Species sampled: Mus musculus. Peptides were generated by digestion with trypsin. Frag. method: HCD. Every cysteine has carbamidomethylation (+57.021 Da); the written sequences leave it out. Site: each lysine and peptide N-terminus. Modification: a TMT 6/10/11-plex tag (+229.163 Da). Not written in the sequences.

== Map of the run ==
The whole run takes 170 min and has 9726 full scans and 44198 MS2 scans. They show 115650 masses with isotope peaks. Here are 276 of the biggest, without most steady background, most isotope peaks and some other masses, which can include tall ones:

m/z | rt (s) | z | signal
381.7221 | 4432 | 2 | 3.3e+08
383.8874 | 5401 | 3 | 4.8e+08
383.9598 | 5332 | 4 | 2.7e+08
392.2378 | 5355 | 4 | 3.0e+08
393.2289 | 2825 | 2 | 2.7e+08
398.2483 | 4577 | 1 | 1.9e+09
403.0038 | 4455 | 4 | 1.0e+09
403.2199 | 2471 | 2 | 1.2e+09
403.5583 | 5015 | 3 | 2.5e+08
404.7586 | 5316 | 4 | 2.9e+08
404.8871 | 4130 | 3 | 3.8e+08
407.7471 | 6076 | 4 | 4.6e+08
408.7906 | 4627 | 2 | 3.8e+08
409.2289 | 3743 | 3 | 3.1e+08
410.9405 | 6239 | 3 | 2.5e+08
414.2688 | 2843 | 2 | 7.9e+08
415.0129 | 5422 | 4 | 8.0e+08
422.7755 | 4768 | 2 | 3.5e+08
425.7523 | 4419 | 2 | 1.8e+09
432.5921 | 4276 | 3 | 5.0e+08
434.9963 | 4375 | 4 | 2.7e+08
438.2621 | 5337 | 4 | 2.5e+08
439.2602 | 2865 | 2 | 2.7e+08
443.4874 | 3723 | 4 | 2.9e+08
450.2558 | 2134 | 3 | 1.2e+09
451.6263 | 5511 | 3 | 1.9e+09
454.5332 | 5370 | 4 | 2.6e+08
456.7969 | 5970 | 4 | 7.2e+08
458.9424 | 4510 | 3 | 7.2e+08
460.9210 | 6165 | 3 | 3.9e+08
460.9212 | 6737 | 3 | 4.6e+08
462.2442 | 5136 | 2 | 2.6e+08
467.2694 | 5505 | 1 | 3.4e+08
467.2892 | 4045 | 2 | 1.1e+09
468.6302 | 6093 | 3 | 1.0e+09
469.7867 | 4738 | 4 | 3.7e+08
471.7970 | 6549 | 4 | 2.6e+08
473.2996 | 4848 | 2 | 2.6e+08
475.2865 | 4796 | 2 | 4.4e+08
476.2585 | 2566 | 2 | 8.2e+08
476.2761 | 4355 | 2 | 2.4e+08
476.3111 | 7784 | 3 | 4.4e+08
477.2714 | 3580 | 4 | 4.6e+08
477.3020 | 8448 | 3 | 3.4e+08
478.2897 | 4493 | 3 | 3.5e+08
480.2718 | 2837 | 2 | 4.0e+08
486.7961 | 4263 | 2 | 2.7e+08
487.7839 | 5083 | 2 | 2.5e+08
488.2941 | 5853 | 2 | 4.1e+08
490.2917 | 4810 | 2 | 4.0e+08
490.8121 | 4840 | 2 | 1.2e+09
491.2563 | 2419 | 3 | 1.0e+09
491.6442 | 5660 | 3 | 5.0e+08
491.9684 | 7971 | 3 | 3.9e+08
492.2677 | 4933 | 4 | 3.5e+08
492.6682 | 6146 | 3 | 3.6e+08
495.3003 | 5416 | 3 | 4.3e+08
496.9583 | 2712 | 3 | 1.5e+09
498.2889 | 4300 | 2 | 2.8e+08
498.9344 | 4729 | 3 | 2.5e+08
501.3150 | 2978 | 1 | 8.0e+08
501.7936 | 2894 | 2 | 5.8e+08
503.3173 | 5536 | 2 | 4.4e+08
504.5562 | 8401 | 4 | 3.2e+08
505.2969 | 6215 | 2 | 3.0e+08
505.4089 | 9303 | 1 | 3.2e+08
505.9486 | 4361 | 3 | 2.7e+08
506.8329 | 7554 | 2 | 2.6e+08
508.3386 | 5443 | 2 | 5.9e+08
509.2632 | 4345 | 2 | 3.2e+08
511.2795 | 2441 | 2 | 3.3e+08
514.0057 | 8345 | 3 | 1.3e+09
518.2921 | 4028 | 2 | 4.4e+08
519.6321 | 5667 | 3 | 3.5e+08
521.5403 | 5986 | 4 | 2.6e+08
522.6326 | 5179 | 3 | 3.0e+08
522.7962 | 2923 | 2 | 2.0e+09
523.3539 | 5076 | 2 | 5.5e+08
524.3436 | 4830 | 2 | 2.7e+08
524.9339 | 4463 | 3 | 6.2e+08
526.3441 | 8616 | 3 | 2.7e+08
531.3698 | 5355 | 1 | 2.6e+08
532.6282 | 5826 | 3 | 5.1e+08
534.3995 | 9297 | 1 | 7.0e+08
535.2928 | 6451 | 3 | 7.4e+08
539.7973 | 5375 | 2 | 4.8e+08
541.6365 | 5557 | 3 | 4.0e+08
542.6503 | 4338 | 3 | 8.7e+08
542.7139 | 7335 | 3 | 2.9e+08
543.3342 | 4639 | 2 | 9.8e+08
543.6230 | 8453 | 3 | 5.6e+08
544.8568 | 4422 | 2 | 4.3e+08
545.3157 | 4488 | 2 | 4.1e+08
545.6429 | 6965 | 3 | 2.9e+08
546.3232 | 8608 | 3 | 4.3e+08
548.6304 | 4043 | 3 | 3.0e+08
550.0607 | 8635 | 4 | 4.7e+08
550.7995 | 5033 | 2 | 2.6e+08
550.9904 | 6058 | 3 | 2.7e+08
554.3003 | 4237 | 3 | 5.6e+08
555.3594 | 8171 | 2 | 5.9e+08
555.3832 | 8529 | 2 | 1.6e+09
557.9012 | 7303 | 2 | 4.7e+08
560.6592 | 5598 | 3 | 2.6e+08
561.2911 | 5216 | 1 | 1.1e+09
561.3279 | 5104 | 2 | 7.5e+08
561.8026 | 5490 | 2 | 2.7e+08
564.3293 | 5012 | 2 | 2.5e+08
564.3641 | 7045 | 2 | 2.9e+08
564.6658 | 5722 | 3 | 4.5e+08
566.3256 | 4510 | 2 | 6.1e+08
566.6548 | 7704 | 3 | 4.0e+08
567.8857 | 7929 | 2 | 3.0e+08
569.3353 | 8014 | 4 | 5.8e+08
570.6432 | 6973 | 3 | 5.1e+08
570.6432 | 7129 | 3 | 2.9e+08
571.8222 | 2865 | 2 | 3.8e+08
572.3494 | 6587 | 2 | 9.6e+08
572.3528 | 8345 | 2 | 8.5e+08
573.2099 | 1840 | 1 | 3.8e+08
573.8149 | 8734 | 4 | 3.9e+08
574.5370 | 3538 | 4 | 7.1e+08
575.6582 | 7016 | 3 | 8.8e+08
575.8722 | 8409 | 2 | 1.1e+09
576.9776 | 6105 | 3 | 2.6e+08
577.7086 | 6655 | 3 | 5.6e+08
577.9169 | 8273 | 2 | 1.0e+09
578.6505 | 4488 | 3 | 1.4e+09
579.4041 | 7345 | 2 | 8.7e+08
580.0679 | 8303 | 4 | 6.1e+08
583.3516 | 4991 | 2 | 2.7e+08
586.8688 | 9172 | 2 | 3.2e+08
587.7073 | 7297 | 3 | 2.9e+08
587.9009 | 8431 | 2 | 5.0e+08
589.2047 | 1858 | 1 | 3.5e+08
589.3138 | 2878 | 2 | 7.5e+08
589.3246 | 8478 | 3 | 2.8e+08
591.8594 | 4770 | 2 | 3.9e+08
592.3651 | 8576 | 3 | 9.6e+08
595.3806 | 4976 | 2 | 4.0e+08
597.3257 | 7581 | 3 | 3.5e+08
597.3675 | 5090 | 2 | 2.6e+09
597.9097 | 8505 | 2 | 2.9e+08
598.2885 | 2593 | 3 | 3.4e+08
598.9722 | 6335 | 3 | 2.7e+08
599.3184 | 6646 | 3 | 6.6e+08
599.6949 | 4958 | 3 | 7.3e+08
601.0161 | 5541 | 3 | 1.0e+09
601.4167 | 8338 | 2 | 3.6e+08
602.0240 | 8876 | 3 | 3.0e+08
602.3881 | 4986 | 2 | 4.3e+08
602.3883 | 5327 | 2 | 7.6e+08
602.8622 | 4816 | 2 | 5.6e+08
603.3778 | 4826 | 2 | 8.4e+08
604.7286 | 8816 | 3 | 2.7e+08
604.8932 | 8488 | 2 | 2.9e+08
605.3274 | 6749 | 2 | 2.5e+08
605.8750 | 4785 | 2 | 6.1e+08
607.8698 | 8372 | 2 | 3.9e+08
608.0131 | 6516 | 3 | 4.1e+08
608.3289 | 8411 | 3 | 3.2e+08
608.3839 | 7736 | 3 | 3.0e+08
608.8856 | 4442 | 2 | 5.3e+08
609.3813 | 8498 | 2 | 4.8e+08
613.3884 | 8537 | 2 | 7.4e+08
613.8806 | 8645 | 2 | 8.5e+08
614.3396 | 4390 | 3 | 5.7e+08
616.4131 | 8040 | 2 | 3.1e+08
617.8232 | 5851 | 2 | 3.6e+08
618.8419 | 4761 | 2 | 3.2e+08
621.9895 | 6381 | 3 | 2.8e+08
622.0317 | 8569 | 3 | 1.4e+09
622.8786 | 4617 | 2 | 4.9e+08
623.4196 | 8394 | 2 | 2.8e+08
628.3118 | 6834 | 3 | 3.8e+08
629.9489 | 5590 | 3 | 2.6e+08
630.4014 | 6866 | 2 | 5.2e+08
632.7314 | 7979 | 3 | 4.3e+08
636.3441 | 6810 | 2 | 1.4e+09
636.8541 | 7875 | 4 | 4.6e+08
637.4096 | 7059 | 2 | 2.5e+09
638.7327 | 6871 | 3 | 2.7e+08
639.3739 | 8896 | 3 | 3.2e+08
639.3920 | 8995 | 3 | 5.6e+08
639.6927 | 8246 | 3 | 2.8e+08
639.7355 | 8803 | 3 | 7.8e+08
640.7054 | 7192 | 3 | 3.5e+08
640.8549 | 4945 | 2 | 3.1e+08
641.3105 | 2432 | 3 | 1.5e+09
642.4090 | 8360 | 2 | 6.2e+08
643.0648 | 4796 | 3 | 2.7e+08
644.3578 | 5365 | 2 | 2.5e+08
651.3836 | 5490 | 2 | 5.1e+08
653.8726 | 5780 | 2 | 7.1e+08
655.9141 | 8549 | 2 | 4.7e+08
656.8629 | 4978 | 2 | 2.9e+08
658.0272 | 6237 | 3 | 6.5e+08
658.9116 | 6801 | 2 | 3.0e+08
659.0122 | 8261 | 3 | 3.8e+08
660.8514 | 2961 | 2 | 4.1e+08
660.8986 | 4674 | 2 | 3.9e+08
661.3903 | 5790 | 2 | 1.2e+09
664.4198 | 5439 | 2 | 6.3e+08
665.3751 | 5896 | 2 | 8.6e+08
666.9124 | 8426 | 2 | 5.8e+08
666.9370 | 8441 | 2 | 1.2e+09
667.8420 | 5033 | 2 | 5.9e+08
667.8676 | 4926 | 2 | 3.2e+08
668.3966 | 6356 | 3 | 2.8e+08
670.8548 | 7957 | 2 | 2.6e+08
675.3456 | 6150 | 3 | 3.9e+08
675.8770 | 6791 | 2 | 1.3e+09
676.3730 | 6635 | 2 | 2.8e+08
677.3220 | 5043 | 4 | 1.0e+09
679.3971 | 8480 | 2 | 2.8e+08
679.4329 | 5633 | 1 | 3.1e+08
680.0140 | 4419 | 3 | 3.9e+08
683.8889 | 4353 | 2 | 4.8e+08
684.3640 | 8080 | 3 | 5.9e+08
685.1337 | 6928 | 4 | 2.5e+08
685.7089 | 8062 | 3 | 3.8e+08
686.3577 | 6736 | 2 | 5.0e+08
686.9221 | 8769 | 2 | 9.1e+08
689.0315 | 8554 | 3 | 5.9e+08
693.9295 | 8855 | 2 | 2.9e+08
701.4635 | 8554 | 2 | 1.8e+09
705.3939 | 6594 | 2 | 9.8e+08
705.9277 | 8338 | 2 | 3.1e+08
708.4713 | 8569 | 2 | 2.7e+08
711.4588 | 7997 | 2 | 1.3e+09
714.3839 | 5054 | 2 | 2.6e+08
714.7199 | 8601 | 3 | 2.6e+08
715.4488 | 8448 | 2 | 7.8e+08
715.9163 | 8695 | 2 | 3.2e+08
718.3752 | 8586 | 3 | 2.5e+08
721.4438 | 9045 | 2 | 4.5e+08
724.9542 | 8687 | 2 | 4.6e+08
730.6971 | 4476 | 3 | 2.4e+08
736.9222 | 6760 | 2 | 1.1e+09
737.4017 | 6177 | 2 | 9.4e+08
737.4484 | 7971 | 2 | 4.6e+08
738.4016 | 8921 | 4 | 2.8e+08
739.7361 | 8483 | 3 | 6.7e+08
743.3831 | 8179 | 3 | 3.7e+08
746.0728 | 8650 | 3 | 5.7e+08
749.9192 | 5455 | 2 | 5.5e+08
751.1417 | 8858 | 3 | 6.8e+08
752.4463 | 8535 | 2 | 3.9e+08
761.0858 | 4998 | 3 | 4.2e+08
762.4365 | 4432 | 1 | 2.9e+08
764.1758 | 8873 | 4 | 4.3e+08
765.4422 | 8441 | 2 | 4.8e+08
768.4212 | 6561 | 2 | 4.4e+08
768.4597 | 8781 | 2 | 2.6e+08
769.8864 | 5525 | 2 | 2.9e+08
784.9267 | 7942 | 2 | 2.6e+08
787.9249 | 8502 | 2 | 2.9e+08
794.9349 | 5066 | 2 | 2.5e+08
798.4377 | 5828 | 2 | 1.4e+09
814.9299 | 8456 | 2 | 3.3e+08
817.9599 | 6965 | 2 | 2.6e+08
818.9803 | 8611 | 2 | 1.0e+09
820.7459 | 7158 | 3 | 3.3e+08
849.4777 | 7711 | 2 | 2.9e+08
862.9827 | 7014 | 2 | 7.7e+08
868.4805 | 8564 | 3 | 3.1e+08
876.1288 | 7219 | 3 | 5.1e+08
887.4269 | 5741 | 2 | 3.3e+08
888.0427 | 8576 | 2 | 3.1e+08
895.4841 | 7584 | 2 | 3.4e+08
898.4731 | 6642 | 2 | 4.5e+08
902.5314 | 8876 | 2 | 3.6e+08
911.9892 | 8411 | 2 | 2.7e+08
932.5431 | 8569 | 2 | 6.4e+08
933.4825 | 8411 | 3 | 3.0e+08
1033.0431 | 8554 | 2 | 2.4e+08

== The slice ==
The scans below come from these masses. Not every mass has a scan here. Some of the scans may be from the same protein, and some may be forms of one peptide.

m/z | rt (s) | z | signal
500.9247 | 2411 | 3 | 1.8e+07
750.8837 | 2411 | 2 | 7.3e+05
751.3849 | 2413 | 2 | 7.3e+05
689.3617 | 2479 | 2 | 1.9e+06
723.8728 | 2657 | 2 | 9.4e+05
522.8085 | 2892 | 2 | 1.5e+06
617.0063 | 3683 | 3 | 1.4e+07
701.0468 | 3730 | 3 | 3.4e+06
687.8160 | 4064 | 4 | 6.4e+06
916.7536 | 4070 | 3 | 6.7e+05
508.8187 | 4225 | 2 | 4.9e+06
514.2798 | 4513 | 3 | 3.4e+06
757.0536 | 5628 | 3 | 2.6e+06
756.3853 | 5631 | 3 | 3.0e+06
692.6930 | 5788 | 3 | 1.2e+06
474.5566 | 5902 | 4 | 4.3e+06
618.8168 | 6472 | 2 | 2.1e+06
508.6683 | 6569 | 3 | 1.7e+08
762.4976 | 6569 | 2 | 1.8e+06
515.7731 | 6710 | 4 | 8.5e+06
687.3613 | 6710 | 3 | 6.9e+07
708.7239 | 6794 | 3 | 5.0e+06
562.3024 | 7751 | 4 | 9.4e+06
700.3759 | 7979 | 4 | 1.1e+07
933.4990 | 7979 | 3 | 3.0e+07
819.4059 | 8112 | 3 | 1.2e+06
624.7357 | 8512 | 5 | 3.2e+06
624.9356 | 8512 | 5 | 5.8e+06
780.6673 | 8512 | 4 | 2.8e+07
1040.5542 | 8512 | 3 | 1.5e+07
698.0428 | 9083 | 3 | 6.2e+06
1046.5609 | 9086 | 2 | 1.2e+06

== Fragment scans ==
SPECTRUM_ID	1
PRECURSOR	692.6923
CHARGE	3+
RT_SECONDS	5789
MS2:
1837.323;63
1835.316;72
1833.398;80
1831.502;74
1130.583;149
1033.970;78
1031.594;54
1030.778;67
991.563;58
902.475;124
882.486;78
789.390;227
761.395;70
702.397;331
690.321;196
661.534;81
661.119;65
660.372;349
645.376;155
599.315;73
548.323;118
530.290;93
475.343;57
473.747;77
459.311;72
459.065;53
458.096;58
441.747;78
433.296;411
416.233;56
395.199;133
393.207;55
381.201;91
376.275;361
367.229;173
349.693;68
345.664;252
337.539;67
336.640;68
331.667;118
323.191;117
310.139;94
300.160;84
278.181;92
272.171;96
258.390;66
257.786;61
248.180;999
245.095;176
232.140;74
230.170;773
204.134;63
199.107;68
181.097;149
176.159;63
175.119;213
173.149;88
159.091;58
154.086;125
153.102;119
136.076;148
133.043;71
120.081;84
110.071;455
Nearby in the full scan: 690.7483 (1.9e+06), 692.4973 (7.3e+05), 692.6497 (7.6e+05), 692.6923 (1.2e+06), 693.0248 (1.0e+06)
Match: HYCVILDPM(+15.99)GPDGK [very high]
Annotation: 110.071 is imm(H) | 133.043 is imm(C(cam)) | 136.076 is imm(Y) | 230.170 is whole tag | 323.191 is y4++ | 345.664 is b3++ | 367.229 is b1 | 376.275 is y1 | 395.199 is b4++ | 433.296 is y2 | 441.747 is y7-CH4SO++ | 473.747 is y7++ | 530.290 is b2 | 548.323 is y3 | 645.376 is y4 | 690.321 is b3 | 702.397 is y5 | 761.395 is a4 | 789.390 is b4 | 882.486 is y7-CH4SO | 902.475 is b5 | 1130.583 is b7

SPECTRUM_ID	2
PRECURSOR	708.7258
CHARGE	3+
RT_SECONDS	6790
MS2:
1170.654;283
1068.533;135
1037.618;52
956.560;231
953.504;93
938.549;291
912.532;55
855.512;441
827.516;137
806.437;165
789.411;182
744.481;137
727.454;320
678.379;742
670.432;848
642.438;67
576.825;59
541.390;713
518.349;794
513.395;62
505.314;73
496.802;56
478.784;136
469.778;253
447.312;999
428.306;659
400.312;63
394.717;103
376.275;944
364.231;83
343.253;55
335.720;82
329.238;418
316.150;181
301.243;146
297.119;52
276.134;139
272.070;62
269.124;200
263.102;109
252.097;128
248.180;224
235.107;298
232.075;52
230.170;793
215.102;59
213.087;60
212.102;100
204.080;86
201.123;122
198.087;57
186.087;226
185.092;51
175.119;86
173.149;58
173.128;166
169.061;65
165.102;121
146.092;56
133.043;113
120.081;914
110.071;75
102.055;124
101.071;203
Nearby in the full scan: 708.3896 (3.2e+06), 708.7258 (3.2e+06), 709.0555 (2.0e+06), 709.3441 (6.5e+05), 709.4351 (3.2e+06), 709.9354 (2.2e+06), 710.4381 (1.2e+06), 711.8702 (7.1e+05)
Match: VVIEGQTVDFQCAAK at M+1 [very high]
Annotation: 101.071 is imm(Q) | 102.055 is imm(E) | 120.081 is imm(F) | 133.043 is imm(C(cam)) | 173.128 is internal-TV-CO | 186.087 is internal-GQ | 201.123 is internal-TV | 204.080 is internal-CA-CO | 215.102 is internal-VD | 230.170 is whole tag | 232.075 is internal-CA | 235.107 is internal-DF-CO | 263.102 is internal-DF | 276.134 is internal-FQ | 301.243 is a1 | 316.150 is internal-TVD | 329.238 is b1 | 376.275 is y1 | 400.312 is a2 | 428.306 is b2 | 447.312 is y2 | 513.395 is a3 | 518.349 is y3 | 541.390 is b3 | 642.438 is a4 | 670.432 is b4 | 678.379 is y4 | 727.454 is b5 | 789.411 is y5-NH3 | 806.437 is y5 | 827.516 is a6 | 855.512 is b6 | 938.549 is b7-H2O | 953.504 is y6 | 956.560 is b7 | 1037.618 is b8-H2O | 1068.533 is y7 | 1170.654 is b9

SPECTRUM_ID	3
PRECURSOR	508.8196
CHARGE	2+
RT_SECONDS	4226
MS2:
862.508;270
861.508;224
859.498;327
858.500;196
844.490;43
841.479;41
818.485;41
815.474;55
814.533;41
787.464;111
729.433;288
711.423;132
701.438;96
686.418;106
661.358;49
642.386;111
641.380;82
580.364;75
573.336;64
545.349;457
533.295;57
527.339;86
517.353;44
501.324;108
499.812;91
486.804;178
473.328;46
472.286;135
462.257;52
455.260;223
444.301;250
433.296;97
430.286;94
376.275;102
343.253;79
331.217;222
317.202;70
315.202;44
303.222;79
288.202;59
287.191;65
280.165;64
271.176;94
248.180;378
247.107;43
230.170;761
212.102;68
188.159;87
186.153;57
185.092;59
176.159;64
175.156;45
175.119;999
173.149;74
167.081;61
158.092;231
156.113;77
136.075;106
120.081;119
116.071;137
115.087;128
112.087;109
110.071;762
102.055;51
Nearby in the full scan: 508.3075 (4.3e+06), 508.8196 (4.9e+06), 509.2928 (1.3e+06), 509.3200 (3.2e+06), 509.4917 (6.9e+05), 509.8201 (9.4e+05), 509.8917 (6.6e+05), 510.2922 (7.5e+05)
Match: TLTPSLR [high]
Annotation: 112.087 is imm(R-NH3) | 158.092 is y1-NH3 | 175.119 is y1 | 230.170 is whole tag | 271.176 is y2-NH3 | 288.202 is y2 | 303.222 is a1 | 331.217 is b1 | 444.301 is b2 | 455.260 is y4-NH3 | 472.286 is y4 | 499.812 is precursor-H2O++ | 517.353 is a3 | 527.339 is b3-H2O | 545.349 is b3 | 573.336 is y5 | 686.418 is y6 | 701.438 is a5 | 711.423 is b5-H2O | 729.433 is b5

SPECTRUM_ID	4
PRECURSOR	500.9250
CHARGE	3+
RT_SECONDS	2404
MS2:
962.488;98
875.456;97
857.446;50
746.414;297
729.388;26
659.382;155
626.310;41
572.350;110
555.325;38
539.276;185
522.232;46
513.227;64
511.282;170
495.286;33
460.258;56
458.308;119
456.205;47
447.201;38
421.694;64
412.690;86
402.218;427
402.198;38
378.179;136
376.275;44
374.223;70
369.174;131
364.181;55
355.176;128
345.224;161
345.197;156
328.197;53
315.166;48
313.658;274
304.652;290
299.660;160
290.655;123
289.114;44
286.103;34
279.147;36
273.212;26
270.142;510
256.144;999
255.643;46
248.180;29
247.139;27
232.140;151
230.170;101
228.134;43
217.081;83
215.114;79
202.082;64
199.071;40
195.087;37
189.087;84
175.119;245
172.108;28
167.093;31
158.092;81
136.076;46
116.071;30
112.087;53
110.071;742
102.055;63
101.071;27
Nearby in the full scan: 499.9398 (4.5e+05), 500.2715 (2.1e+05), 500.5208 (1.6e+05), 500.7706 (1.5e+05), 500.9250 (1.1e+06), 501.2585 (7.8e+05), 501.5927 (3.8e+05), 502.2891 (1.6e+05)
Match: DGHSESSNLIGR [very high]
Annotation: 102.055 is imm(E) | 110.071 is imm(H) | 112.087 is imm(R-NH3) | 158.092 is y1-NH3 | 167.093 is internal-GH-CO | 175.119 is y1 | 189.087 is internal-SE-CO | 195.087 is internal-GH | 199.071 is internal-SE-H2O | 202.082 is internal-SN | 215.114 is y2-NH3 | 217.081 is internal-SE | 228.134 is internal-NL | 230.170 is whole tag | 232.140 is y2 | 270.142 is b3++ | 289.114 is internal-SSN | 304.652 is b4-H2O++ | 313.658 is b4++ | 315.166 is internal-SNL | 328.197 is y3-NH3 | 345.197 is b1 | 345.224 is y3 | 369.174 is b5-H2O++ | 374.223 is a2 | 378.179 is b5++ | 402.198 is internal-SSNL | 402.218 is b2 | 412.690 is b6-H2O++ | 421.694 is b6++ | 456.205 is b7-H2O++ | 458.308 is y4 | 511.282 is a3 | 513.227 is b8-H2O++ | 522.232 is b8++ | 539.276 is b3 | 555.325 is y5-NH3 | 572.350 is y5 | 626.310 is b4 | 659.382 is y6 | 729.388 is y7-NH3 | 746.414 is y7 | 857.446 is y8-H2O | 875.456 is y8 | 962.488 is y9

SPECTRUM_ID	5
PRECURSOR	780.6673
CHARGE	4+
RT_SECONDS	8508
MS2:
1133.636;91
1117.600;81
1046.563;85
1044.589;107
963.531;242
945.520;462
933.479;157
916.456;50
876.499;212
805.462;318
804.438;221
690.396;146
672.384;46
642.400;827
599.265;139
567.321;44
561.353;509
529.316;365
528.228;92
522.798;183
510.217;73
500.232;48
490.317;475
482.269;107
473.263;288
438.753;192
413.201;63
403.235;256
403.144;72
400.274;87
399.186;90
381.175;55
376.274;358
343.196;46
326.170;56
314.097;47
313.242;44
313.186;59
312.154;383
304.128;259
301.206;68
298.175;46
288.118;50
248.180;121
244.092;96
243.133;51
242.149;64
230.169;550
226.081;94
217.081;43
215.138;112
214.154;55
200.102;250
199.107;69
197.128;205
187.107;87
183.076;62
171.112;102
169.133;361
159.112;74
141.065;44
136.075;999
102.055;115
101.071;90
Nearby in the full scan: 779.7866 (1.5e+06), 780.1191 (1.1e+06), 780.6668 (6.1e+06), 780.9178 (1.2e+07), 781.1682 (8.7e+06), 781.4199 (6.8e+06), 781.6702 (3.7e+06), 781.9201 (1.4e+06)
Match: AVEIYASVAQLTPVDSEALENEANK [very high]
Annotation: 101.071 is imm(Q) | 102.055 is imm(E) | 136.075 is imm(Y) | 159.112 is internal-SV-CO | 169.133 is internal-PV-CO | 171.112 is internal-VA | 187.107 is internal-SV | 197.128 is internal-PV | 199.107 is internal-TP | 200.102 is internal-AQ | 214.154 is internal-QL-CO | 215.138 is internal-LT | 217.081 is internal-SE | 226.081 is internal-EN-H2O | 230.169 is whole tag | 242.149 is internal-QL | 243.133 is internal-EI | 244.092 is internal-EN | 288.118 is internal-SEA | 298.175 is internal-TPV | 301.206 is b1 | 312.154 is internal-PVD | 313.186 is internal-AQL | 343.196 is internal-QLT | 376.274 is y1 | 399.186 is internal-PVDS | 400.274 is b2 | 403.144 is internal-DSEA | 413.201 is internal-TPVD | 490.317 is y2 | 528.228 is internal-PVDSE | 529.316 is b3 | 561.353 is y3 | 599.265 is internal-PVDSEA | 642.400 is b4 | 672.384 is y4-H2O | 690.396 is y4 | 804.438 is y5 | 805.462 is b5 | 876.499 is b6 | 916.456 is y6-NH3 | 933.479 is y6 | 945.520 is b7-H2O | 963.531 is b7 | 1044.589 is b8-H2O | 1046.563 is y7 | 1117.600 is y8 | 1133.636 is b9

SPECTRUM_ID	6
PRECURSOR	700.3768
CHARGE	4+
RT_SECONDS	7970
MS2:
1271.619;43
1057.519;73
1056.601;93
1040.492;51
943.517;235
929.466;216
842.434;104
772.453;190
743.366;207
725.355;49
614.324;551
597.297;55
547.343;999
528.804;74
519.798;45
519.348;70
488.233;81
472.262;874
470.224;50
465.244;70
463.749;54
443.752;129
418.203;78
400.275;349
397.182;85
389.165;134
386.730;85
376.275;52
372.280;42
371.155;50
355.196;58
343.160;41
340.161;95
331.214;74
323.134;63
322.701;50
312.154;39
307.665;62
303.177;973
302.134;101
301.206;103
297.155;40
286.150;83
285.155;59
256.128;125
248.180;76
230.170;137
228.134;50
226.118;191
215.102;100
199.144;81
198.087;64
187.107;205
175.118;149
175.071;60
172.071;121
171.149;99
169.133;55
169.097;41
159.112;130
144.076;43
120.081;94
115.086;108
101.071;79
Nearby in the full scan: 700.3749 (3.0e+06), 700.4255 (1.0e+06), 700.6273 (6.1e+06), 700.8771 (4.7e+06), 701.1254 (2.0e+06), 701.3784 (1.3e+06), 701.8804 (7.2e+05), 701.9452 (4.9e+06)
Match: AVFPQNGLVVSSVDVQSVEPVDQR [very high]
Annotation: 101.071 is imm(Q) | 120.081 is imm(F) | 144.076 is internal-NG-CO | 159.112 is internal-VS-CO | 169.097 is internal-VS-H2O | 171.149 is internal-VV-CO | 172.071 is internal-NG | 175.071 is internal-SS | 175.118 is y1 | 187.107 is internal-VS | 199.144 is internal-VV | 215.102 is internal-VD | 226.118 is internal-PQ | 228.134 is internal-VQ | 230.170 is whole tag | 285.155 is internal-NGL | 286.150 is y2-NH3 | 301.206 is b1 | 302.134 is internal-SVD | 303.177 is y2 | 307.665 is y5++ | 312.154 is internal-PVD | 340.161 is internal-PQN | 343.160 is internal-DVQ | 372.280 is a2 | 389.165 is internal-SSVD | 397.182 is internal-PQNG | 400.275 is b2 | 418.203 is y3 | 519.348 is a3 | 547.343 is b3 | 597.297 is y5-NH3 | 614.324 is y5 | 725.355 is y6-H2O | 743.366 is y6 | 772.453 is b5 | 842.434 is y7 | 929.466 is y8 | 943.517 is b7 | 1040.492 is y9-NH3 | 1056.601 is b8 | 1057.519 is y9 | 1271.619 is y11

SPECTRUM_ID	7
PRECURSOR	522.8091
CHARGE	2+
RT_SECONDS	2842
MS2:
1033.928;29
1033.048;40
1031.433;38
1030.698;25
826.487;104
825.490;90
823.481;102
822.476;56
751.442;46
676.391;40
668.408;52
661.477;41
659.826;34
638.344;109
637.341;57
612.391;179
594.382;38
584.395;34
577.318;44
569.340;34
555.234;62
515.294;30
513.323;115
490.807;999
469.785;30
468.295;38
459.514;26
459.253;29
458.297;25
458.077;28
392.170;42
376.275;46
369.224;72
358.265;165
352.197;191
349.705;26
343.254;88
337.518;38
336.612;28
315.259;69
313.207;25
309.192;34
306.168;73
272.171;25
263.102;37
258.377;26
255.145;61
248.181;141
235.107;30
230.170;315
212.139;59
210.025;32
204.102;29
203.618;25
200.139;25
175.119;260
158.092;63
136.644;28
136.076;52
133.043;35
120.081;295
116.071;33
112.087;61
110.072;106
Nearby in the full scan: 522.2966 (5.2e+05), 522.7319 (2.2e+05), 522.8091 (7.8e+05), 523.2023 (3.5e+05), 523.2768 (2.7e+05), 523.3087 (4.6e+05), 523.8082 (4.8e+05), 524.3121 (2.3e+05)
Match: M(+15.99)VTVPPR [very high]
Annotation: 112.087 is imm(R-NH3) | 158.092 is y1-NH3 | 175.119 is y1 | 230.170 is whole tag | 255.145 is y2-NH3 | 272.171 is y2 | 352.197 is y3-NH3 | 369.224 is y3 | 468.295 is y4 | 490.807 is precursor-CH4SO++ | 513.323 is b3-CH4SO | 569.340 is y5 | 577.318 is b3 | 612.391 is b4-CH4SO | 668.408 is y6 | 676.391 is b4

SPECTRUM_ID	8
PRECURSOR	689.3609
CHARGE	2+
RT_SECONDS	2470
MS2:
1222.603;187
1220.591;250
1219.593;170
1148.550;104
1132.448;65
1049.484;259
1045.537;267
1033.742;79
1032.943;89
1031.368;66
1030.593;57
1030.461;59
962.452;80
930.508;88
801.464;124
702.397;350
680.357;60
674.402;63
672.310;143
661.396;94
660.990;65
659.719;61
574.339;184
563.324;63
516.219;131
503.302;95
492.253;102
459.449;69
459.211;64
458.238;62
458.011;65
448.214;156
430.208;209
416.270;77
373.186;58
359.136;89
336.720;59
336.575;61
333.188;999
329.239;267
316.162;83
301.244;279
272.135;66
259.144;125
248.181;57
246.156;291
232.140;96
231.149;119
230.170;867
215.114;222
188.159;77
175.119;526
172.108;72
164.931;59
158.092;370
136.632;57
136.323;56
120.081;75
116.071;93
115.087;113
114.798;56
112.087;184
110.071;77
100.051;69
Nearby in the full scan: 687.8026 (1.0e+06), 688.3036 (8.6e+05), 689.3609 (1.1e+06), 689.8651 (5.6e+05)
Match: VSSAQVEDTGR [very high]
Annotation: 112.087 is imm(R-NH3) | 158.092 is y1-NH3 | 175.119 is y1 | 215.114 is y2-NH3 | 230.170 is whole tag | 232.140 is y2 | 301.244 is a1 | 316.162 is y3-NH3 | 329.239 is b1 | 333.188 is y3 | 416.270 is b2 | 430.208 is y4-H2O | 448.214 is y4 | 503.302 is b3 | 574.339 is b4 | 674.402 is a5 | 680.357 is precursor-H2O++ | 702.397 is b5 | 801.464 is b6 | 930.508 is b7 | 962.452 is y9 | 1045.537 is b8 | 1049.484 is y10

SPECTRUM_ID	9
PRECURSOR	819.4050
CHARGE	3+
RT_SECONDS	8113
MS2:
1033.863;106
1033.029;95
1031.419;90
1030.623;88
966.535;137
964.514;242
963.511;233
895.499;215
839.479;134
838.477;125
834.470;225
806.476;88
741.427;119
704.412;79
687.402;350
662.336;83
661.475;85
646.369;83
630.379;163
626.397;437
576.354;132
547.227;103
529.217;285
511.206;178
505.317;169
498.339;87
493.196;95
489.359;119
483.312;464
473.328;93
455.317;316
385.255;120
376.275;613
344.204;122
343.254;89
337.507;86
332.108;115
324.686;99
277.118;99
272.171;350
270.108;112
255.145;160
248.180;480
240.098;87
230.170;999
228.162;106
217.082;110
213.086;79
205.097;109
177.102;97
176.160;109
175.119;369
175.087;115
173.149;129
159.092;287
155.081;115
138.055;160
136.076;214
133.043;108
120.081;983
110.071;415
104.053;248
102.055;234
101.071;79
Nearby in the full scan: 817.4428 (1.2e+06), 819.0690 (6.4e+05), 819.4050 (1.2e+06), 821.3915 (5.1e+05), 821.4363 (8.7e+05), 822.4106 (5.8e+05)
Match: M(+15.99)AVFGFEMSEDAGPDGALLPR at M+1 [moderate] or MAVFGFEM(+15.99)SEDAGPDGALLPR at M+1 [very low]
Annotation for the first candidate: 102.055 is imm(E) | 104.053 is imm(M) | 120.081 is imm(F) | 175.119 is y1 | 230.170 is whole tag | 255.145 is y2-NH3 | 270.108 is internal-GPD | 272.171 is y2 | 332.108 is internal-SED | 385.255 is y3 | 483.312 is b3-CH4SO | 498.339 is y4 | 626.397 is y6 | 630.379 is b4-CH4SO | 687.402 is b5-CH4SO | 741.427 is y7 | 834.470 is b6-CH4SO | 838.477 is y8 | 839.479 is y8 M+1 | 895.499 is y9 | 963.511 is b7-CH4SO | 964.514 is b7-CH4SO M+1 | 966.535 is y10

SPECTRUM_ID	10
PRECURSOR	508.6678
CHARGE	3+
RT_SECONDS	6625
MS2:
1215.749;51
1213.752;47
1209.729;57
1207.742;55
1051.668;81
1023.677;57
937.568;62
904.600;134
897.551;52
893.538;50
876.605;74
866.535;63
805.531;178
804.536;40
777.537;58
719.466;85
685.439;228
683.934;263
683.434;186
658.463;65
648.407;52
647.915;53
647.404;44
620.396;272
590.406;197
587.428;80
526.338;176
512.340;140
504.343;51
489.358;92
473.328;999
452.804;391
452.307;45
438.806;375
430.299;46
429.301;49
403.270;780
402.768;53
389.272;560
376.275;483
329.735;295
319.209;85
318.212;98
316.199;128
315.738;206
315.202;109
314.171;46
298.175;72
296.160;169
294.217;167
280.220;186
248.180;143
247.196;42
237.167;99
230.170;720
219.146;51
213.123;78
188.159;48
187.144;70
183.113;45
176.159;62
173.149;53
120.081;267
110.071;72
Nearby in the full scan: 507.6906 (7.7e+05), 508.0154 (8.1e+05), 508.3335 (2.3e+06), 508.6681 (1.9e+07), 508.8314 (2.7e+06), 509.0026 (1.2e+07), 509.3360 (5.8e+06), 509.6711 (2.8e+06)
Match: KAFVFPK [very high]
Annotation: 120.081 is imm(F) | 230.170 is whole tag | 237.167 is y2++ | 294.217 is b1++ | 329.735 is b2++ | 376.275 is y1 | 403.270 is b3++ | 452.804 is b4++ | 473.328 is y2 | 526.338 is b5++ | 587.428 is b1 | 620.396 is y3 | 658.463 is b2 | 719.466 is y4 | 777.537 is a3 | 805.531 is b3 | 866.535 is y5 | 876.605 is a4 | 904.600 is b4 | 937.568 is y6 | 1023.677 is a5 | 1051.668 is b5

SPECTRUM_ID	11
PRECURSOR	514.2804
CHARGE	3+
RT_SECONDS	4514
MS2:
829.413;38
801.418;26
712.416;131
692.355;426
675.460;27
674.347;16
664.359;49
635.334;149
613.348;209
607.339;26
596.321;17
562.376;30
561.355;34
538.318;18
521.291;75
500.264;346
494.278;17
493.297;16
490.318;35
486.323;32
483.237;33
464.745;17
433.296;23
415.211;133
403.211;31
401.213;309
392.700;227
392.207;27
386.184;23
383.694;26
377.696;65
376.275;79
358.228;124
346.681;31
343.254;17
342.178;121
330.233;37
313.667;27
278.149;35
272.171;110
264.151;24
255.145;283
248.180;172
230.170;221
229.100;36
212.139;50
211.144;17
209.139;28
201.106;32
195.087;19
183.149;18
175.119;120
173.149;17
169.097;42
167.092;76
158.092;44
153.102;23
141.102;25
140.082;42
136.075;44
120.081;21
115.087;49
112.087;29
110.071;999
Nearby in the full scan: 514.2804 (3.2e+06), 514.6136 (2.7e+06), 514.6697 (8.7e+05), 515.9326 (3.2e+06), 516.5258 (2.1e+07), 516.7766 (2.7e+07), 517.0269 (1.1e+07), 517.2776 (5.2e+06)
Match: QYNGHVLPMPR [very high]
Annotation: 110.071 is imm(H) | 112.087 is imm(R-NH3) | 136.075 is imm(Y) | 158.092 is y1-NH3 | 167.092 is internal-GH-CO | 175.119 is y1 | 183.149 is internal-LP-CO | 195.087 is internal-GH | 201.106 is internal-PM-CO | 211.144 is internal-LP | 229.100 is internal-PM | 230.170 is whole tag | 255.145 is y2-NH3 | 272.171 is y2 | 330.233 is a1 | 358.228 is b1 | 386.184 is y3-NH3 | 403.211 is y3 | 415.211 is b5++ | 464.745 is b6++ | 483.237 is y4-NH3 | 493.297 is a2 | 500.264 is y4 | 521.291 is b2 | 596.321 is y5-NH3 | 607.339 is a3 | 613.348 is y5 | 635.334 is b3 | 664.359 is a4 | 674.347 is b4-H2O | 692.355 is b4 | 712.416 is y6 | 801.418 is a5 | 829.413 is b5

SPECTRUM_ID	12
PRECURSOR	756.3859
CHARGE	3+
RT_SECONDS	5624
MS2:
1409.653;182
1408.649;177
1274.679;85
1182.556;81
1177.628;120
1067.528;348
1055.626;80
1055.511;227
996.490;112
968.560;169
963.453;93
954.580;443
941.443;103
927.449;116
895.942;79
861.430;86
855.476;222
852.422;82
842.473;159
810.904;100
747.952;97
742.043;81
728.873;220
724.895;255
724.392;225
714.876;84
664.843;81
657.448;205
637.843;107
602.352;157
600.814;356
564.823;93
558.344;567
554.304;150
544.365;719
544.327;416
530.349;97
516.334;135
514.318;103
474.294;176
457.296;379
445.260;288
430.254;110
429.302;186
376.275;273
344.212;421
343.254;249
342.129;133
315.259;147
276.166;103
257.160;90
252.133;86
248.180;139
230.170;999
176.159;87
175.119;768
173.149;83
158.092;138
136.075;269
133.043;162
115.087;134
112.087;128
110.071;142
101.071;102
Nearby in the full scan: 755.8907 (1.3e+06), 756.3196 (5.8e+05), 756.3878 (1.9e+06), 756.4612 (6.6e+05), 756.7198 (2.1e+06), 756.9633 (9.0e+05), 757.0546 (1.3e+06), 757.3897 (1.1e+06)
Match: LMQTRPEDAGQYTCIVR [very high]
Annotation: 101.071 is imm(Q) | 112.087 is imm(R-NH3) | 133.043 is imm(C(cam)) | 136.075 is imm(Y) | 158.092 is y1-NH3 | 175.119 is y1 | 230.170 is whole tag | 257.160 is y2-NH3 | 315.259 is a1 | 342.129 is internal-PED | 343.254 is b1 | 430.254 is b5++ | 474.294 is b2 | 600.814 is b8++ | 602.352 is b3 | 664.843 is b10++ | 728.873 is b11++ | 842.473 is b5-NH3 | 852.422 is b13-NH3++ | 996.490 is y8 | 1067.528 is y9 | 1182.556 is y10 | 1408.649 is y12 | 1409.653 is y12 M+1

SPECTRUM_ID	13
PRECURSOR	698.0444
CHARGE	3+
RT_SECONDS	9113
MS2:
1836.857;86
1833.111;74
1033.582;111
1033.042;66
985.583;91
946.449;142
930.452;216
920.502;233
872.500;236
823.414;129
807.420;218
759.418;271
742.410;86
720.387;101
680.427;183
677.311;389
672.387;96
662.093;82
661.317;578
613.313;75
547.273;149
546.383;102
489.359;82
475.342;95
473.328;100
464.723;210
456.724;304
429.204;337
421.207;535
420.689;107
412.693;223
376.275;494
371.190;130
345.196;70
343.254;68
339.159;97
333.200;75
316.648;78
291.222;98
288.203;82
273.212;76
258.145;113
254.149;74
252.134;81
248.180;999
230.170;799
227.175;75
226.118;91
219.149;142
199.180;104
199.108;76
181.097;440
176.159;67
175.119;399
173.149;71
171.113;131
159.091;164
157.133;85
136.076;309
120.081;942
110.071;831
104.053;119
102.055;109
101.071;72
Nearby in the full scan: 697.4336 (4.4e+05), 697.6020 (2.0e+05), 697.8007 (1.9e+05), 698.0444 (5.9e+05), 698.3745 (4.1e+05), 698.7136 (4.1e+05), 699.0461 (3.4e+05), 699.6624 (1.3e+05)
Match: DM(+15.99)ANPTALLLSAVMMLR [high]
Annotation: 104.053 is imm(M) | 175.119 is y1 | 230.170 is whole tag | 288.203 is y2 | 345.196 is b1 | 613.313 is b4-CH4SO | 677.311 is b4 | 720.387 is y6 | 807.420 is y7 | 920.502 is y8 | 946.449 is b7 | 1033.582 is y9

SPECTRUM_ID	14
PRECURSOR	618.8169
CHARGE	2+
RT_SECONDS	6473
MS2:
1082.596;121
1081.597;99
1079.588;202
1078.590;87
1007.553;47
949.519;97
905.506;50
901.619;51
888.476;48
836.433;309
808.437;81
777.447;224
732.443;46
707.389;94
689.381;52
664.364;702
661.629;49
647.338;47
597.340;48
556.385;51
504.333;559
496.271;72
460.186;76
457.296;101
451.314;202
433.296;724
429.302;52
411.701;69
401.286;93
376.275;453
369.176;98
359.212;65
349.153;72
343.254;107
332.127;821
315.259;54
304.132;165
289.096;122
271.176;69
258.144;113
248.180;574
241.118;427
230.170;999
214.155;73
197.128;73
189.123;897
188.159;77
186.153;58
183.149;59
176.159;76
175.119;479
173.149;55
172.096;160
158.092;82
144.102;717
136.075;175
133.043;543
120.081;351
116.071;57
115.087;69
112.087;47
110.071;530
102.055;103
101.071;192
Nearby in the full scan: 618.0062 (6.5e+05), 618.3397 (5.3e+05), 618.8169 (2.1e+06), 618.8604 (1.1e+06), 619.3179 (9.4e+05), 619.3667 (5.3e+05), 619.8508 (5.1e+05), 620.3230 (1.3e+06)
Match: unidentified

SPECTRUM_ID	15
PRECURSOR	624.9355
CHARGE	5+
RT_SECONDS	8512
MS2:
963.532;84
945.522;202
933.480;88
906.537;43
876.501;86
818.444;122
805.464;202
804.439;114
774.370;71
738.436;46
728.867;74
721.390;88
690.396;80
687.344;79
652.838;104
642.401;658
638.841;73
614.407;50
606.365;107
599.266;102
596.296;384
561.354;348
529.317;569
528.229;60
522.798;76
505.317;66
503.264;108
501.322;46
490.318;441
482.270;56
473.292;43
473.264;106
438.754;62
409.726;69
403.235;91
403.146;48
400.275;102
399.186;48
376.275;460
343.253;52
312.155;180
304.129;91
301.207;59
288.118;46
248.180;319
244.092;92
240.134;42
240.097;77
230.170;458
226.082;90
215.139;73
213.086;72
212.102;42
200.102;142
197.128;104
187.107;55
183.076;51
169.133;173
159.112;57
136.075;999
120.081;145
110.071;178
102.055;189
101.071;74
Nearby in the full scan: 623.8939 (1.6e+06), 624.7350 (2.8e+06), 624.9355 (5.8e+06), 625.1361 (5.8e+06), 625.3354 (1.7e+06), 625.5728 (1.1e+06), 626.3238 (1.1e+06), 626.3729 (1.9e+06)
Match: AVEIYASVAQLTPVDSEALENEANK at M+1 [very high]
Annotation: 101.071 is imm(Q) | 102.055 is imm(E) | 136.075 is imm(Y) | 159.112 is internal-SV-CO | 169.133 is internal-PV-CO | 187.107 is internal-SV | 197.128 is internal-PV | 200.102 is internal-AQ | 215.139 is internal-LT | 226.082 is internal-EN-H2O | 230.170 is whole tag | 244.092 is internal-EN | 288.118 is internal-SEA | 301.207 is b1 | 312.155 is internal-PVD | 376.275 is y1 | 399.186 is internal-PVDS | 400.275 is b2 | 403.146 is internal-DSEA | 473.292 is y2-NH3 | 490.318 is y2 | 501.322 is a3 | 528.229 is internal-PVDSE | 529.317 is b3 | 561.354 is y3 | 599.266 is internal-PVDSEA | 614.407 is a4 | 642.401 is b4 | 690.396 is y4 | 804.439 is y5 | 805.464 is b5 | 876.501 is b6 | 933.480 is y6 | 945.522 is b7-H2O | 963.532 is b7

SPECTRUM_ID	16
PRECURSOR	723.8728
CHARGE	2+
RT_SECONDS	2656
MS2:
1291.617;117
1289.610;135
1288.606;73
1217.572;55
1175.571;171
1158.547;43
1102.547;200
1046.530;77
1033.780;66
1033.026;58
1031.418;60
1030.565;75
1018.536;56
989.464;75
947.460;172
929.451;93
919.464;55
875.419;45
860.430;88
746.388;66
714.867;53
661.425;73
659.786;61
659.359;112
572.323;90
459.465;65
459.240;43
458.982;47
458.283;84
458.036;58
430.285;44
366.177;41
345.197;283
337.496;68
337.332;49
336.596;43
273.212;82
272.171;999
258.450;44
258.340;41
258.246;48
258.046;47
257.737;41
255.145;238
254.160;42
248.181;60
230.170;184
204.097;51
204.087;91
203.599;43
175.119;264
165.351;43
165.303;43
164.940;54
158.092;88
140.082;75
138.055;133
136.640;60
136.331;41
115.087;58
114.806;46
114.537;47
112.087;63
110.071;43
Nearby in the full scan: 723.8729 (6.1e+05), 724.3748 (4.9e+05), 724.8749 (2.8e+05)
Match: DLNSSNSVEPR [very high]
Annotation: 112.087 is imm(R-NH3) | 158.092 is y1-NH3 | 175.119 is y1 | 230.170 is whole tag | 254.160 is y2-H2O | 255.145 is y2-NH3 | 272.171 is y2 | 345.197 is b1 | 430.285 is a2 | 458.283 is b2 | 572.323 is b3 | 659.359 is b4 | 714.867 is precursor-H2O++ | 746.388 is b5 | 860.430 is b6 | 875.419 is y8 | 919.464 is a7 | 929.451 is b7-H2O | 947.460 is b7 | 989.464 is y9 | 1018.536 is a8 | 1046.530 is b8 | 1102.547 is y10 | 1158.547 is b9-NH3 | 1175.571 is b9

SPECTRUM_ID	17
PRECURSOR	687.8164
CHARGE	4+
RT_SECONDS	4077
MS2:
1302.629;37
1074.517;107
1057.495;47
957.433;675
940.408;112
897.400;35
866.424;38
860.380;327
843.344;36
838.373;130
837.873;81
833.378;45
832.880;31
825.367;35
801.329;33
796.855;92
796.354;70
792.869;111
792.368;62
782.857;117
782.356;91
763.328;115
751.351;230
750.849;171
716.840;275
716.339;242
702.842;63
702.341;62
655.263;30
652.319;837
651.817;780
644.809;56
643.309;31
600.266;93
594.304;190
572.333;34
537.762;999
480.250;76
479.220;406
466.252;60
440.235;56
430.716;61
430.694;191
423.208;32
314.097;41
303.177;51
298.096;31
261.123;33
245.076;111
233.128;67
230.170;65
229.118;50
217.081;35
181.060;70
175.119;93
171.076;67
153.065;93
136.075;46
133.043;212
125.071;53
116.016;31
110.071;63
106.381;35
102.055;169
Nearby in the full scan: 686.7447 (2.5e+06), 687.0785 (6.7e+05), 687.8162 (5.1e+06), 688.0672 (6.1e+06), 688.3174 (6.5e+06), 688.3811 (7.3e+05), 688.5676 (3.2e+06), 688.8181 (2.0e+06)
Match: RGEQCVDIDECTVPPYCHQR [very high]
Annotation: 102.055 is imm(E) | 110.071 is imm(H) | 133.043 is imm(C(cam)) | 136.075 is imm(Y) | 175.119 is y1 | 217.081 is internal-DE-CO | 229.118 is internal-DI | 230.170 is whole tag | 233.128 is internal-PY-CO | 245.076 is internal-DE | 261.123 is internal-PY | 298.096 is internal-CH | 303.177 is y2 | 423.208 is y3-NH3 | 430.694 is y6++ | 430.716 is b5++ | 440.235 is y3 | 479.220 is y7++ | 480.250 is b6++ | 537.762 is b7++ | 572.333 is b3 | 594.304 is b8++ | 600.266 is y4 | 643.309 is b9-NH3++ | 651.817 is b9++ | 652.319 is b9++ M+1 | 655.263 is internal-PPYCH | 716.339 is b10++ | 716.840 is b10++ M+1 | 763.328 is y5 | 796.354 is b11++ | 796.855 is b11++ M+1 | 837.873 is y13++ | 838.373 is y13++ M+1 | 860.380 is y6 | 940.408 is y7-NH3 | 957.433 is y7 | 1057.495 is b7-NH3 | 1074.517 is b7 | 1302.629 is b9

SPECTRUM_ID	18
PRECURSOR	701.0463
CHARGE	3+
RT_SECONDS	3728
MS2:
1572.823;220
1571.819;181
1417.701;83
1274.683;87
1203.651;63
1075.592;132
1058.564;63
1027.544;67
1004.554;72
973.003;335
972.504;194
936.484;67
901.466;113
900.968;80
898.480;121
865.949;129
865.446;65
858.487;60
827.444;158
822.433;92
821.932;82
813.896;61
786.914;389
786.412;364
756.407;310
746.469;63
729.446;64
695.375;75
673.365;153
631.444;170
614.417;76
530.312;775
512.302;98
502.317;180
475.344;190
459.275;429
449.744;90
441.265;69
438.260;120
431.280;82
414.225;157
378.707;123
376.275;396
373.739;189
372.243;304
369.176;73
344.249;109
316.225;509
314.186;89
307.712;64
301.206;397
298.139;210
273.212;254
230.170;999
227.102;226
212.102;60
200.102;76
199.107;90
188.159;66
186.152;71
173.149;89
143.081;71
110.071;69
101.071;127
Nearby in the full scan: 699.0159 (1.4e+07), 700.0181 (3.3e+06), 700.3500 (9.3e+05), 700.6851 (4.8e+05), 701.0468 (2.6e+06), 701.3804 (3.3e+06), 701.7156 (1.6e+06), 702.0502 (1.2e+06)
Match: AASAPEAAQAEEDRVK [very high]
Annotation: 101.071 is imm(Q) | 143.081 is internal-AA | 199.107 is internal-PE-CO | 200.102 is internal-AQ | 227.102 is internal-PE | 230.170 is whole tag | 273.212 is a1 | 298.139 is internal-APE | 301.206 is b1 | 307.712 is y3-NH3++ | 316.225 is y3++ | 344.249 is a2 | 369.176 is internal-APEA | 372.243 is b2 | 373.739 is y4++ | 376.275 is y1 | 431.280 is a3 | 438.260 is y5++ | 441.265 is b3-H2O | 459.275 is b3 | 475.344 is y2 | 502.317 is a4 | 512.302 is b4-H2O | 530.312 is b4 | 614.417 is y3-NH3 | 631.444 is y3 | 673.365 is y10++ | 695.375 is precursor-NH3+++ | 729.446 is y4-NH3 | 746.469 is y4 | 756.407 is b6 | 786.412 is y12++ | 786.914 is y12++ M+1 | 813.896 is b14++ | 821.932 is y13++ | 822.433 is y13++ M+1 | 827.444 is b7 | 858.487 is y5-NH3 | 865.446 is y14++ | 865.949 is y14++ M+1 | 898.480 is b8 | 900.968 is y15++ | 901.466 is y15++ M+1 | 1004.554 is y6 | 1058.564 is y7-NH3 | 1075.592 is y7 | 1203.651 is y8 | 1274.683 is y9 | 1571.819 is y12 | 1572.823 is y12 M+1

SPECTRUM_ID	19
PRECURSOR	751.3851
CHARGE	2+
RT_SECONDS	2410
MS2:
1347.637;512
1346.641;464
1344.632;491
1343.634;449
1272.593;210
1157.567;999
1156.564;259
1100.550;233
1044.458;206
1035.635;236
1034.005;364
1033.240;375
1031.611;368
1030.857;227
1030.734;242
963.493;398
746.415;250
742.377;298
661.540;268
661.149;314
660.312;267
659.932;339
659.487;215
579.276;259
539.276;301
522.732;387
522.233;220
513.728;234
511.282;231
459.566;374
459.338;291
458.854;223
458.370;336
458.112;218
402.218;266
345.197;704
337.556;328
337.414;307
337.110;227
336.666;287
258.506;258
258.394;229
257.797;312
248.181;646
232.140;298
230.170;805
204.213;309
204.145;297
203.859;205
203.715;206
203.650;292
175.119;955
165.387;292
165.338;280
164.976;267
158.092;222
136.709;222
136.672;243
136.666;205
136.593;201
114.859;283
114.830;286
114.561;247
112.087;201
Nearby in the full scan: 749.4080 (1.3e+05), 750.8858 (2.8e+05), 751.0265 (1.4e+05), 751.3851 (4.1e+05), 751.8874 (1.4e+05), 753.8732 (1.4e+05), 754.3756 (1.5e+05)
Match: DGHSESSNLIGR at M+1 [very high]
Annotation: 112.087 is imm(R-NH3) | 158.092 is y1-NH3 | 175.119 is y1 | 230.170 is whole tag | 232.140 is y2 | 345.197 is b1 | 402.218 is b2 | 511.282 is a3 | 522.233 is b8++ | 522.732 is b8++ M+1 | 539.276 is b3 | 746.415 is y7

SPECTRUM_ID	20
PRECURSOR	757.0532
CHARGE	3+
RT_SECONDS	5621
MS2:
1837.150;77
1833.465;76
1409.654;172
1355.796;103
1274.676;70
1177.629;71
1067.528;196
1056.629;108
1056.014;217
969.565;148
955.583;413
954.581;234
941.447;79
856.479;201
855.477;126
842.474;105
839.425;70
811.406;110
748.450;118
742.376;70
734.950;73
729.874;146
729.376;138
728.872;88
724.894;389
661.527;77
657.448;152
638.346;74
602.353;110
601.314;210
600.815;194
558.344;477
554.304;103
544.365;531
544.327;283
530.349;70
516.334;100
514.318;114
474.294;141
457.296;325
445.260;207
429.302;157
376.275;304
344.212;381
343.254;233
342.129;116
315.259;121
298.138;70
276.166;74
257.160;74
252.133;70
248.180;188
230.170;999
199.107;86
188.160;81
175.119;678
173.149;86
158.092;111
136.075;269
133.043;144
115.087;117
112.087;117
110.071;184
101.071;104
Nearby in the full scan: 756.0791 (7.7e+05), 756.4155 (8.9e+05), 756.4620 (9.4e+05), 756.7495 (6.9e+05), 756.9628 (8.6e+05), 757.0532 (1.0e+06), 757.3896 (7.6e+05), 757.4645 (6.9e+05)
Match: LMQTRPEDAGQYTCIVR at M+2 [moderate]
Annotation: 101.071 is imm(Q) | 112.087 is imm(R-NH3) | 133.043 is imm(C(cam)) | 136.075 is imm(Y) | 158.092 is y1-NH3 | 175.119 is y1 | 230.170 is whole tag | 257.160 is y2-NH3 | 315.259 is a1 | 342.129 is internal-PED | 343.254 is b1 | 474.294 is b2 | 600.815 is b8++ | 601.314 is b8++ M+1 | 602.353 is b3 | 728.872 is b11++ | 729.376 is b11++ M+1 | 729.874 is b11++ M+2 | 811.406 is y6 | 842.474 is b5-NH3 | 1067.528 is y9

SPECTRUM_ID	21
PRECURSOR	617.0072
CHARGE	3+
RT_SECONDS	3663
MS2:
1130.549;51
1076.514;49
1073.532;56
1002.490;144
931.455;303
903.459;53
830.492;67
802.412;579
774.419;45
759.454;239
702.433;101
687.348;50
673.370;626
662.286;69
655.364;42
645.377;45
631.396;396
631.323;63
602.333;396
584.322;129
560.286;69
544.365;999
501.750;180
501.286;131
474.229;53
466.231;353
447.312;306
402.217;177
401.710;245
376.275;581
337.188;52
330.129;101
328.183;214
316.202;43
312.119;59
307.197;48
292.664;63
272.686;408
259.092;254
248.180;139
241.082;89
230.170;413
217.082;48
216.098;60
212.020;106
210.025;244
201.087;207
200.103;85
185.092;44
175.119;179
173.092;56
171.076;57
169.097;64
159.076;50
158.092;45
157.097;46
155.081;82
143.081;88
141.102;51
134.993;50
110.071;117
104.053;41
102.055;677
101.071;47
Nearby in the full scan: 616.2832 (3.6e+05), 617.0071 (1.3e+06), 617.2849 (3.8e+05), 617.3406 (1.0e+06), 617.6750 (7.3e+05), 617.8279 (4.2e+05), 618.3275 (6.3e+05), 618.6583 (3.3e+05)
Match: unknown

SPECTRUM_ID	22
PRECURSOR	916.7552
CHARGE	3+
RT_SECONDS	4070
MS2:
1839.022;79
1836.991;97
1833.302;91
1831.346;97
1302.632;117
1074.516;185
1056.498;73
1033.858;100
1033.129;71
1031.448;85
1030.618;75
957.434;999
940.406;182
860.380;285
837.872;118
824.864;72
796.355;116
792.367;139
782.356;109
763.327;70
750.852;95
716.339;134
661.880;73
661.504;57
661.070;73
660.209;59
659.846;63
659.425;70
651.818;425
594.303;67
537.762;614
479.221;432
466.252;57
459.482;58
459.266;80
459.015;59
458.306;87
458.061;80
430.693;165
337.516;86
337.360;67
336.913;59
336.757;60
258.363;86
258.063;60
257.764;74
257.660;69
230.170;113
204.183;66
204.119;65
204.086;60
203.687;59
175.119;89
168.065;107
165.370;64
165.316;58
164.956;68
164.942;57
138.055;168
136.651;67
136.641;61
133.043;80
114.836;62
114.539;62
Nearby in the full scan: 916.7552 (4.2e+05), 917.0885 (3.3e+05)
The same neutral mass as scan 17, in a different charge state and at about the same time. The peaks in common include that scan's b11++, y1, y5, y6, y6++, y7, y7++ and y13++.
Match: RGEQCVDIDECTVPPYCHQR [very high]
Annotation: 133.043 is imm(C(cam)) | 175.119 is y1 | 230.170 is whole tag | 430.693 is y6++ | 479.221 is y7++ | 537.762 is b7++ | 594.303 is b8++ | 651.818 is b9++ | 716.339 is b10++ | 763.327 is y5 | 796.355 is b11++ | 837.872 is y13++ | 860.380 is y6 | 940.406 is y7-NH3 | 957.434 is y7 | 1056.498 is y8 | 1074.516 is b7 | 1302.632 is b9

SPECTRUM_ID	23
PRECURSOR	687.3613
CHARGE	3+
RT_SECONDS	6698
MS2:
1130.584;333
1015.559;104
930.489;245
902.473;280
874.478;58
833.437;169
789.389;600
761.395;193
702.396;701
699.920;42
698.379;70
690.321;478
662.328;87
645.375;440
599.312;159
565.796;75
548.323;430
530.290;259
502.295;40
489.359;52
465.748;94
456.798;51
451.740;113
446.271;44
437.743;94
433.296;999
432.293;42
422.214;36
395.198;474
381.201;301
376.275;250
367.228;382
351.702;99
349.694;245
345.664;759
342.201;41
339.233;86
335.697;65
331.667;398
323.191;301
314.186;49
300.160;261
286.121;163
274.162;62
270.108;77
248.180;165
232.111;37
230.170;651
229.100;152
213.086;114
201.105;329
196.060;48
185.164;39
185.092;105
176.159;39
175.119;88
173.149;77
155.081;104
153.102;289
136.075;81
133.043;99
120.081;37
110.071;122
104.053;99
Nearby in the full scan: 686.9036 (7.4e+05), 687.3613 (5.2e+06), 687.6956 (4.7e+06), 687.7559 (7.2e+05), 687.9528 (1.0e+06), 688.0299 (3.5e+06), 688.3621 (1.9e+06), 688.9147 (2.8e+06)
Compared with scan 1, this peptide measures about 15.99 Da lighter. Shared peaks include scan 1's b5, b7, y1, y2, y3, y4, y4++ and y5. Shifted by that mass, divided by the ion's charge: that scan's y7++ to 465.748.
Match: HYCVILDPMGPDGK [very high]
Annotation: 104.053 is imm(M) | 110.071 is imm(H) | 133.043 is imm(C(cam)) | 136.075 is imm(Y) | 155.081 is internal-GP | 185.092 is internal-DP-CO | 201.105 is internal-PM-CO | 213.086 is internal-DP | 229.100 is internal-PM | 230.170 is whole tag | 270.108 is internal-GPD | 286.121 is internal-PMG | 314.186 is y4-H2O++ | 323.191 is y4++ | 339.233 is a1 | 342.201 is internal-ILD | 345.664 is b3++ | 351.702 is y5++ | 367.228 is b1 | 376.275 is y1 | 395.198 is b4++ | 433.296 is y2 | 451.740 is b5++ | 465.748 is y7++ | 502.295 is a2 | 530.290 is b2 | 548.323 is y3 | 565.796 is b7++ | 645.375 is y4 | 662.328 is a3 | 690.321 is b3 | 702.396 is y5 | 761.395 is a4 | 789.389 is b4 | 833.437 is y6 | 874.478 is a5 | 902.473 is b5 | 930.489 is y7 | 1015.559 is b6 | 1130.584 is b7

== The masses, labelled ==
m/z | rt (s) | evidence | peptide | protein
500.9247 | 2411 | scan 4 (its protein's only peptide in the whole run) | DGHSESSNLIGR | Bmp1 (rests on one peptide)
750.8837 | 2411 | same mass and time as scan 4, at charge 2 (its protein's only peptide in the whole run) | DGHSESSNLIGR | Bmp1 (rests on one peptide)
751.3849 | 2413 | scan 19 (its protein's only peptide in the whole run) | DGHSESSNLIGR at M+1 | Bmp1 (rests on one peptide)
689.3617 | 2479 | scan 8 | VSSAQVEDTGR | Hmcn1
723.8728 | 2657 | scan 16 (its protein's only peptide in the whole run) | DLNSSNSVEPR | Pdzrn3 (rests on one peptide)
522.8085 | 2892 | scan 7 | M(+15.99)VTVPPR | Mvp
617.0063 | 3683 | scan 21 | no label | -
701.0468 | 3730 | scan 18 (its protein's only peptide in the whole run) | AASAPEAAQAEEDRVK | Tdp2 (rests on one peptide)
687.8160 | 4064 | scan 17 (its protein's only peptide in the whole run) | RGEQCVDIDECTVPPYCHQR | Efemp1 (rests on one peptide)
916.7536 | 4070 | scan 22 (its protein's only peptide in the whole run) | RGEQCVDIDECTVPPYCHQR | Efemp1 (rests on one peptide)
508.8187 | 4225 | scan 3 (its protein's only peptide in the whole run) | TLTPSLR | Zc3h13 (rests on one peptide)
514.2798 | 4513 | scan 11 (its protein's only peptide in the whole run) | QYNGHVLPMPR | Pxdn (rests on one peptide)
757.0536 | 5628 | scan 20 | LMQTRPEDAGQYTCIVR at M+2 (uncertain) | Hmcn1, if the peptide is right
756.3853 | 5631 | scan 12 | LMQTRPEDAGQYTCIVR | Hmcn1
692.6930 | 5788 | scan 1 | HYCVILDPM(+15.99)GPDGK | Mvp
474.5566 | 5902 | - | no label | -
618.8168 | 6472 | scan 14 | no label | -
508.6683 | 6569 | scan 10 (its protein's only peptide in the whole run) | KAFVFPK | Crp (rests on one peptide)
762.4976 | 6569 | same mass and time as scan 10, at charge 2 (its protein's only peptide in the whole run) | KAFVFPK | Crp (rests on one peptide)
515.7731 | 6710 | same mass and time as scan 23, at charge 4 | HYCVILDPMGPDGK | Mvp
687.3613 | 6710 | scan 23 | HYCVILDPMGPDGK | Mvp
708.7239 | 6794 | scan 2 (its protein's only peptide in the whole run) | VVIEGQTVDFQCAAK at M+1 | Pxdn (rests on one peptide)
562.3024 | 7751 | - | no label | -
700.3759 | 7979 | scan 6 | AVFPQNGLVVSSVDVQSVEPVDQR | Mvp
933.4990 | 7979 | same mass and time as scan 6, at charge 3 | AVFPQNGLVVSSVDVQSVEPVDQR | Mvp
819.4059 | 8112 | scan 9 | M(+15.99)AVFGFEMSEDAGPDGALLPR at M+1 (site uncertain) | Mvp
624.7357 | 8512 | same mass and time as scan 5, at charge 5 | AVEIYASVAQLTPVDSEALENEANK | Lamc1
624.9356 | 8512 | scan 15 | AVEIYASVAQLTPVDSEALENEANK at M+1 | Lamc1
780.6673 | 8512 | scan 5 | AVEIYASVAQLTPVDSEALENEANK | Lamc1
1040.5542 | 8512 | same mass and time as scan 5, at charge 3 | AVEIYASVAQLTPVDSEALENEANK | Lamc1
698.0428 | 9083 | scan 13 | DM(+15.99)ANPTALLLSAVMMLR | Idh3a
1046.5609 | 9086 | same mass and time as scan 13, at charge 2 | DM(+15.99)ANPTALLLSAVMMLR | Idh3a

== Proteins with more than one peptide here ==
- Scans 1, 6, 7, 9 and 23: 4 peptides of Major vault protein (Mvp, Q9EQK5). These scans cover residues 50-56, 280-293, 601-621 and 626-649 of its 861 residues.
- Scans 2 and 11: 2 peptides of Peroxidasin homolog (Pxdn, Q3UQ28). These scans cover residues 440-454 and 783-793 of its 1475 residues.
- Scans 8 and 12: 2 peptides of Hemicentin-1 (Hmcn1, D3YXG0). These scans cover residues 2443-2459 and 3585-3595 of its 5634 residues. Scan 20 may belong here too.